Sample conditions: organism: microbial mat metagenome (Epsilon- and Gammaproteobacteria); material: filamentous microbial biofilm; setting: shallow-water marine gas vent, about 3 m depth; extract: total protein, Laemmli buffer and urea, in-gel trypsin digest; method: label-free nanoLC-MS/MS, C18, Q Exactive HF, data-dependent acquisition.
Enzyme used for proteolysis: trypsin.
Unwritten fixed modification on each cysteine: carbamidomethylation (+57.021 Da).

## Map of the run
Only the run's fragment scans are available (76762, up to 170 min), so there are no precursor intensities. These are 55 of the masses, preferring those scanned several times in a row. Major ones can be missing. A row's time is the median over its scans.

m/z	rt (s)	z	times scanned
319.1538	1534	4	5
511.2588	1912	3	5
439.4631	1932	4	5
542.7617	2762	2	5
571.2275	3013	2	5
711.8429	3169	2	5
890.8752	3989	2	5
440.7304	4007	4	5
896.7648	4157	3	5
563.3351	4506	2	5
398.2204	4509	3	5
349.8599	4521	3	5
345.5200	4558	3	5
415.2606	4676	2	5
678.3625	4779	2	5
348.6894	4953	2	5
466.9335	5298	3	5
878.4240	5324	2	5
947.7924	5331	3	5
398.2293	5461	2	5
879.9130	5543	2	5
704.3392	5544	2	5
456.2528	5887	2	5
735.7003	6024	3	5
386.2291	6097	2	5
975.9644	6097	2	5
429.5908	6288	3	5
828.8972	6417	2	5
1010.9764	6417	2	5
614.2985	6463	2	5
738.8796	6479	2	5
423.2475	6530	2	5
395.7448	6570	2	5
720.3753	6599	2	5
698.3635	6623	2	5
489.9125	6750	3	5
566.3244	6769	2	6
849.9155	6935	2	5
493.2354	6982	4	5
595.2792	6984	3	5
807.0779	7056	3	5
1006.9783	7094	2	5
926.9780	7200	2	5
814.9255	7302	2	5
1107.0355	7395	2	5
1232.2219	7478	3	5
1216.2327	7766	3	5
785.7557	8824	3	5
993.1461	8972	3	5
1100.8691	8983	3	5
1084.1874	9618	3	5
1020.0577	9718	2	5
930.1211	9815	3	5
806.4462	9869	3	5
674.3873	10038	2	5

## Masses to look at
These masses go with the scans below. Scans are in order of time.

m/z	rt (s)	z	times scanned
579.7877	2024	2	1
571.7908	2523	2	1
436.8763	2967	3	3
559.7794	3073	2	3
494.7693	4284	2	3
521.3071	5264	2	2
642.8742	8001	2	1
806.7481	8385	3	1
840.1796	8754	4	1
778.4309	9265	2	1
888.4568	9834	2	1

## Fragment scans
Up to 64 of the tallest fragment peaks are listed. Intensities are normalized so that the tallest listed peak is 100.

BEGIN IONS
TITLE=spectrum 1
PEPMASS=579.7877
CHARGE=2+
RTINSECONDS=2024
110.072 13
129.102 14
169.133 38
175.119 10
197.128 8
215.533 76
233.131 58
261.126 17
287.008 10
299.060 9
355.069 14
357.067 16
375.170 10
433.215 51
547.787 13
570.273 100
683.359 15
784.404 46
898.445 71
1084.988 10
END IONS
Likeliest peptide: M(+15.99)LNTLHSGNR, very strong
Matched peaks: imm H = 110.07, y1 = 175.12, b2-64 = 197.13, a2 = 233.13, b2 = 261.13, b3 = 375.17, y4 = 433.22, precursor-64^2 = 547.79, y5 = 570.27, y6 = 683.36, y7 = 784.40, y8 = 898.45

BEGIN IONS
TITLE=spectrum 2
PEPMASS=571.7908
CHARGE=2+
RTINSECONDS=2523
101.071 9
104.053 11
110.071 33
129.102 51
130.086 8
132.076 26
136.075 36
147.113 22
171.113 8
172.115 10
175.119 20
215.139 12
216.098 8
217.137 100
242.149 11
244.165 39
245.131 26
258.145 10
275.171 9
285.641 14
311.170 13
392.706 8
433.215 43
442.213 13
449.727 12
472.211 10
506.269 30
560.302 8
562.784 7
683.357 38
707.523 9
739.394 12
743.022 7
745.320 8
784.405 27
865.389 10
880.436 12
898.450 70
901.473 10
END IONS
Compared with scan 1, the neutral mass is about 15.99 Da lighter. Recurring here: scan 1's y1, y4, y6, y7 and y8. Moved by the same mass: scan 1's b2 to 245.13.
Likeliest peptide: MLNTLHSGNR, very strong
Matched peaks: imm M = 104.05, imm H = 110.07, y1 = 175.12, internal TL = 215.14, internal NT = 216.10, a2 = 217.14, b2 = 245.13, y5^2 = 285.64, y7^2 = 392.71, y4 = 433.22, b4-18 = 442.21, y8^2 = 449.73, y9^2 = 506.27, precursor-18^2 = 562.78, y6 = 683.36, y7 = 784.41, y8-18 = 880.44, y8 = 898.45

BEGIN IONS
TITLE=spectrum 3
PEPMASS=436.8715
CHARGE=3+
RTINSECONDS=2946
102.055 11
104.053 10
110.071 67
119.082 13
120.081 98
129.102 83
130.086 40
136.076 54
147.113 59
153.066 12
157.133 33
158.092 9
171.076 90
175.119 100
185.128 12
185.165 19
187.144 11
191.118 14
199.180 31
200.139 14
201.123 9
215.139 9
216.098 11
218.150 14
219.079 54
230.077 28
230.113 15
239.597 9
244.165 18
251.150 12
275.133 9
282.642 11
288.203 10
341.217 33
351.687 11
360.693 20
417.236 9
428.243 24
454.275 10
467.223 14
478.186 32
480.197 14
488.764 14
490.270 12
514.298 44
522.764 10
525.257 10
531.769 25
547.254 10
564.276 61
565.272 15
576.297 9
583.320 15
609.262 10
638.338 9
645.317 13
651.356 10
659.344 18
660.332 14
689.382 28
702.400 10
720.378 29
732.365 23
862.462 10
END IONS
Likeliest peptide: DMDNIHELGHK, strong
Matched peaks: imm E = 102.06, imm M = 104.05, imm H = 110.07, y1-18 = 129.10, y1-17 = 130.09, y1 = 147.11, a2 = 219.08, y6-18^2 = 351.69, y6^2 = 360.69, y7^2 = 417.24, y4 = 454.28, y9-18^2 = 522.76, y9^2 = 531.77, y5 = 583.32, y6 = 720.38

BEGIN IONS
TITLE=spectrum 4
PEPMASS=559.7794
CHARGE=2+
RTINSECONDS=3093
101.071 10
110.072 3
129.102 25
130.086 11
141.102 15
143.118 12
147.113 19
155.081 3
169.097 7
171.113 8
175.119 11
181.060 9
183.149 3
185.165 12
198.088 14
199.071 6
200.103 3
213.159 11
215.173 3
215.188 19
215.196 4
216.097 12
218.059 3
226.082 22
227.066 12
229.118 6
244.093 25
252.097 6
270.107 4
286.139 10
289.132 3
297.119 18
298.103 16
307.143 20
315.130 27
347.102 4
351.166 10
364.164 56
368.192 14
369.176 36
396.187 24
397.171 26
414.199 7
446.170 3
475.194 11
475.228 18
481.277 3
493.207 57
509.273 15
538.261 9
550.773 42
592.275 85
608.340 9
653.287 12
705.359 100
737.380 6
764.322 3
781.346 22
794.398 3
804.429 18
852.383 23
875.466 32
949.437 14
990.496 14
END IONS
Likeliest peptide: QDAVIVEGCK, very strong
Matched peaks: a1 = 101.07, y1-18 = 129.10, y1-17 = 130.09, internal AV-28 = 143.12, y1 = 147.11, internal AV = 171.11, internal VI-28 = 185.17, internal VI = 213.16, a2 = 216.10, internal GC = 218.06, b2-18 = 226.08, b2-17 = 227.07, internal VE = 229.12, b2 = 244.09, internal DAV = 286.14, y2-18 = 289.13, b3-18 = 297.12, b3-17 = 298.10, y2 = 307.14, b3 = 315.13, internal EGC = 347.10, y3 = 364.16, b4-18 = 396.19, b4-17 = 397.17, b4 = 414.20, internal VEGC = 446.17, y4-18 = 475.19, y4 = 493.21, b5-18 = 509.27, precursor-18^2 = 550.77, y5 = 592.28, b6-18 = 608.34, y6 = 705.36, b7-18 = 737.38, b8-18 = 794.40, y7 = 804.43, y8 = 875.47, y9 = 990.50

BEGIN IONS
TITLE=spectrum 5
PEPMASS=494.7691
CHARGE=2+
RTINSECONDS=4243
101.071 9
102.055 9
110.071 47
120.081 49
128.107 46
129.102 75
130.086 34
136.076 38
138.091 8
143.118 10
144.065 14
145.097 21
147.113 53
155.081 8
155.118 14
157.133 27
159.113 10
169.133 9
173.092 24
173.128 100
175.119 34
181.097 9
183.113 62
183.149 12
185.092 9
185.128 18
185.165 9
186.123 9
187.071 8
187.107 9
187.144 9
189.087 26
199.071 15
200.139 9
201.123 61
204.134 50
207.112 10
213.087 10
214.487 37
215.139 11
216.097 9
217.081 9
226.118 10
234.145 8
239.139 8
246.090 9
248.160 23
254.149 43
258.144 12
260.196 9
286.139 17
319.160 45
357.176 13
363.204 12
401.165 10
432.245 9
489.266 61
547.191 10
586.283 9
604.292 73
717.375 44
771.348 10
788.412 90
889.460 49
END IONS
Likeliest peptide: VTALDGLN(+0.98)GK, very strong
Matched peaks: y1-18 = 129.10, y1-17 = 130.09, internal TA-28 = 145.10, y1 = 147.11, internal TA-18 = 155.08, internal AL-28 = 157.13, internal TA = 173.09, a2 = 173.13, b2-18 = 183.11, internal AL = 185.13, y2-18 = 186.12, y2-17 = 187.11, b2 = 201.12, y2 = 204.13, b3-18 = 254.15, internal LDG = 286.14, y3 = 319.16, internal ALDG = 357.18, internal DGLN(+0.98) = 401.17, y4 = 432.25, y5 = 489.27, y6-18 = 586.28, y6 = 604.29, y7 = 717.38, y8 = 788.41, y9 = 889.46

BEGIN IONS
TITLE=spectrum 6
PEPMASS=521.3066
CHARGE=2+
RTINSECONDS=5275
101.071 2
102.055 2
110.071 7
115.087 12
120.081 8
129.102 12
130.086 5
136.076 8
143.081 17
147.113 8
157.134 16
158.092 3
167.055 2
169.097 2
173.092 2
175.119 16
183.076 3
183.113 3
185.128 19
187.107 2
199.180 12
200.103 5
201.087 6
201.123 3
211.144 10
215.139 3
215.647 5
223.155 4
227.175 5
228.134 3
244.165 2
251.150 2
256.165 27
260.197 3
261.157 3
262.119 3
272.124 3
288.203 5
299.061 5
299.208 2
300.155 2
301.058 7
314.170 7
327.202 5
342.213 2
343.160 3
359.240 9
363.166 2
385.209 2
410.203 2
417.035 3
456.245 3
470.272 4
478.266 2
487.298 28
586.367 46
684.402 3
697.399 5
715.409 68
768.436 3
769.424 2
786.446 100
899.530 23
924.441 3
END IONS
Likeliest peptide: AALAEVQALR, very strong
Matched peaks: imm Q = 101.07, imm E = 102.06, a2 = 115.09, b2 = 143.08, internal AL-28 = 157.13, y1-17 = 158.09, internal AE-28 = 173.09, y1 = 175.12, internal AE-18 = 183.08, internal AL = 185.13, internal QA = 200.10, internal AE = 201.09, internal VQ = 228.13, b3 = 256.17, y2 = 288.20, a4 = 299.21, internal AEV = 300.16, internal LAE = 314.17, b4 = 327.20, y3-17 = 342.21, y3 = 359.24, internal ALAE = 385.21, b5 = 456.25, y4-17 = 470.27, y4 = 487.30, y5 = 586.37, y6-18 = 697.40, y6 = 715.41, y7-18 = 768.44, y7-17 = 769.42, y7 = 786.45, y8 = 899.53

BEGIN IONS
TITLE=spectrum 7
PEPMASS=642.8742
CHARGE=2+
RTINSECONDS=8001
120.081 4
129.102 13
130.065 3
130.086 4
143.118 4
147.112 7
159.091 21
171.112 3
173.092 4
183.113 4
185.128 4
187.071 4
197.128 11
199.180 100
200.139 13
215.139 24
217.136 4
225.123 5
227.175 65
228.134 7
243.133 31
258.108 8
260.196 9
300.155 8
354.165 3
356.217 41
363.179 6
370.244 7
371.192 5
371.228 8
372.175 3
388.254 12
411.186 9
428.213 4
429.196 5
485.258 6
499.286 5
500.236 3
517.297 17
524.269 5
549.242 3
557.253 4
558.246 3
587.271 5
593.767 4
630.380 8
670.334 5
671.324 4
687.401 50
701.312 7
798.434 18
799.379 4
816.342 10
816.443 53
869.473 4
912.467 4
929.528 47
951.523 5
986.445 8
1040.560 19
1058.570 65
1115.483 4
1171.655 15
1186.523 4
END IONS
Likeliest peptide: ILEIEGLEQLK, very strong
Matched peaks: y1-18 = 129.10, y1-17 = 130.09, internal GL-28 = 143.12, y1 = 147.11, internal GL = 171.11, internal EG = 187.07, a2 = 199.18, internal LE-28 = 215.14, internal LE-18 = 225.12, b2 = 227.18, internal LE = 243.13, internal EQ = 258.11, y2 = 260.20, internal IEG = 300.16, internal EIE-18 = 354.17, b3 = 356.22, y3-18 = 370.24, internal LEQ = 371.19, y3-17 = 371.23, internal EIE = 372.18, y3 = 388.25, internal GLEQ = 428.21, internal EIEG = 429.20, internal LEIE = 485.26, y4-18 = 499.29, y4 = 517.30, y5 = 630.38, y6 = 687.40, y7-18 = 798.43, y7 = 816.44, y8 = 929.53, y9-18 = 1040.56, y9 = 1058.57, y10 = 1171.66

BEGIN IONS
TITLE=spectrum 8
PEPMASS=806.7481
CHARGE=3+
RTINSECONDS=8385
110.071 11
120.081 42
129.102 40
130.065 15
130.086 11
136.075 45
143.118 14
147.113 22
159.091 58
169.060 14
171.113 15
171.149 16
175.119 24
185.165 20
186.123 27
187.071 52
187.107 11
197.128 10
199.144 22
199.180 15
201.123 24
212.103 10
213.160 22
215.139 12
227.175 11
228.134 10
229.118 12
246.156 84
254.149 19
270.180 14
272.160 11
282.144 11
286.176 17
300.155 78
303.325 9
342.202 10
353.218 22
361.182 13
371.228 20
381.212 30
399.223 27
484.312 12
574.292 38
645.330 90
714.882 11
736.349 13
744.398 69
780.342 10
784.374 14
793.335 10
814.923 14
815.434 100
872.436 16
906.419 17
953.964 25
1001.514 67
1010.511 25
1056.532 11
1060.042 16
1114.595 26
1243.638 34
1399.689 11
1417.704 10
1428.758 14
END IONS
Likeliest peptide: EGIVLYDAEGKELWAVANVDAR, very strong
Matched peaks: imm Y = 136.08, internal GI-28 = 143.12, imm W = 159.09, b2-18 = 169.06, internal GI = 171.11, y1 = 175.12, internal IV-28 = 185.17, internal GK = 186.12, b2 = 187.07, internal IV = 213.16, y2 = 246.16, internal GIV = 270.18, a3 = 272.16, b3-18 = 282.14, b3 = 300.16, y3 = 361.18, a4 = 371.23, b4-18 = 381.21, b4 = 399.22, y5 = 574.29, y6 = 645.33, y13^2 = 714.88, y7 = 744.40, y15^2 = 814.92, y8 = 815.43, y16^2 = 872.44, y17^2 = 953.96, y9 = 1001.51, y18^2 = 1010.51, y19^2 = 1060.04, y10 = 1114.60, y11 = 1243.64, y13 = 1428.76

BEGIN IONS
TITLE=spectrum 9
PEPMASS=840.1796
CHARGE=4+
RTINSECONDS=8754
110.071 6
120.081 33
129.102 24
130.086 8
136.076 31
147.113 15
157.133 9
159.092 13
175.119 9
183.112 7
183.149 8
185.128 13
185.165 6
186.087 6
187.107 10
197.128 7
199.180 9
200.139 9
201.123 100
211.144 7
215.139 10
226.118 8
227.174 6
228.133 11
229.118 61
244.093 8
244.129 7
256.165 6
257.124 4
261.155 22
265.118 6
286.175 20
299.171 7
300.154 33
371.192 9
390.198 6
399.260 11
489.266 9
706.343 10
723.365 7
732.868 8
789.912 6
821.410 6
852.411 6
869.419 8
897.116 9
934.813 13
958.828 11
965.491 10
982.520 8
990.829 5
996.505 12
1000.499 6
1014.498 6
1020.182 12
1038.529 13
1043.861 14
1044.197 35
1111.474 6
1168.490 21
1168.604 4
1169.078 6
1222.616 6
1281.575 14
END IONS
Likeliest peptide: DLAANALNLVREEQNELNQEKIEAYVENK, very strong
Matched peaks: y1-18 = 129.10, y1-17 = 130.09, imm Y = 136.08, y1 = 147.11, internal LA-28 = 157.13, internal LA = 185.13, internal AN = 186.09, internal LN-28 = 200.14, a2 = 201.12, internal LN = 228.13, b2 = 229.12, internal NE = 244.09, y2-17 = 244.13, internal LAA = 256.17, internal AAN = 257.12, y2 = 261.16, internal NAL = 299.17, b3 = 300.15, b4 = 371.19, y3 = 390.20, y4 = 489.27, y6-17 = 706.34, y6 = 723.37, y12^2 = 732.87, y20^3 = 821.41, y7 = 852.41, y22^3 = 897.12, y23^3 = 934.81, y8 = 965.49, y25^3 = 996.51, y26^3 = 1020.18, y27^3 = 1043.86, y27^3 isotope = 1044.20

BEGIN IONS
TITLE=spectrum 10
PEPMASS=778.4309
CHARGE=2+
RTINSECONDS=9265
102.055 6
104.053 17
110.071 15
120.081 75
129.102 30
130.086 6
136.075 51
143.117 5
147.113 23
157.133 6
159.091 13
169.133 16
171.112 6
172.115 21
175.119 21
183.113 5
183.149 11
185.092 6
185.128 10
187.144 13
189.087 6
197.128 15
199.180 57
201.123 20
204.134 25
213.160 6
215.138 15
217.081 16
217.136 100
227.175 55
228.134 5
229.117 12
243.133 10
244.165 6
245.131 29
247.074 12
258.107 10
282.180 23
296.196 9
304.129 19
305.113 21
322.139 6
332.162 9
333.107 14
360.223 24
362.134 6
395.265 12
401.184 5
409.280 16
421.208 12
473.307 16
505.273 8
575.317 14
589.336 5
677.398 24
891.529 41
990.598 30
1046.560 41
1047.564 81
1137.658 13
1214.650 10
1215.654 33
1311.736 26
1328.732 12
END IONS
Likeliest peptide: MISSFVITGFLGVGK, very strong
Matched peaks: imm M = 104.05, imm F = 120.08, y1-18 = 129.10, y1-17 = 130.09, y1 = 147.11, y2 = 204.13, a2 = 217.14, b2 = 245.13, internal SSF-18 = 304.13, internal SSF = 322.14, b3 = 332.16, y4 = 360.22, b4-18 = 401.18, internal SSFV = 421.21, y5 = 473.31, y7 = 677.40, y9 = 891.53, y10 = 990.60, y11 = 1137.66, y13 = 1311.74

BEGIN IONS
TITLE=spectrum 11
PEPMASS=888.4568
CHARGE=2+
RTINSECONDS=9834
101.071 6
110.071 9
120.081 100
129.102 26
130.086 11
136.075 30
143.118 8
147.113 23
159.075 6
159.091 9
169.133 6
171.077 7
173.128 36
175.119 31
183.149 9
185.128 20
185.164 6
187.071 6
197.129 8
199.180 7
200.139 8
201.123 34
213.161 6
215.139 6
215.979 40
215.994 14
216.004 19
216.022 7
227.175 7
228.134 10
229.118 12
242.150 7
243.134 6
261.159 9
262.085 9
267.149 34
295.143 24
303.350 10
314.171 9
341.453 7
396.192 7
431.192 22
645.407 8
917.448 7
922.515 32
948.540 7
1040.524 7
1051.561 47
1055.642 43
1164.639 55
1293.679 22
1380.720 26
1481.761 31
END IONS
Likeliest peptide: FFTSELENYLLMLR, very strong
Matched peaks: imm F = 120.08, imm Y = 136.08, y1 = 175.12, internal LL-28 = 199.18, internal EL-28 = 215.14, internal LL = 227.18, internal EL = 243.13, a2 = 267.15, b2 = 295.14, b3 = 396.19, y5 = 645.41, y7 = 922.52, y8 = 1051.56, y9 = 1164.64, y10 = 1293.68, y11 = 1380.72, y12 = 1481.76

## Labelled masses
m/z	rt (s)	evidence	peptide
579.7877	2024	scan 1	M(+15.99)LNTLHSGNR
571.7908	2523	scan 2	MLNTLHSGNR
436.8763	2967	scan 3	DMDNIHELGHK
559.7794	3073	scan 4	QDAVIVEGCK
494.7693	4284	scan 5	VTALDGLN(+0.98)GK
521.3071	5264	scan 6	AALAEVQALR
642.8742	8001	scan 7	ILEIEGLEQLK
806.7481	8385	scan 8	EGIVLYDAEGKELWAVANVDAR
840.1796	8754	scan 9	DLAANALNLVREEQNELNQEKIEAYVENK
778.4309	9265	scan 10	MISSFVITGFLGVGK
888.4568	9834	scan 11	FFTSELENYLLMLR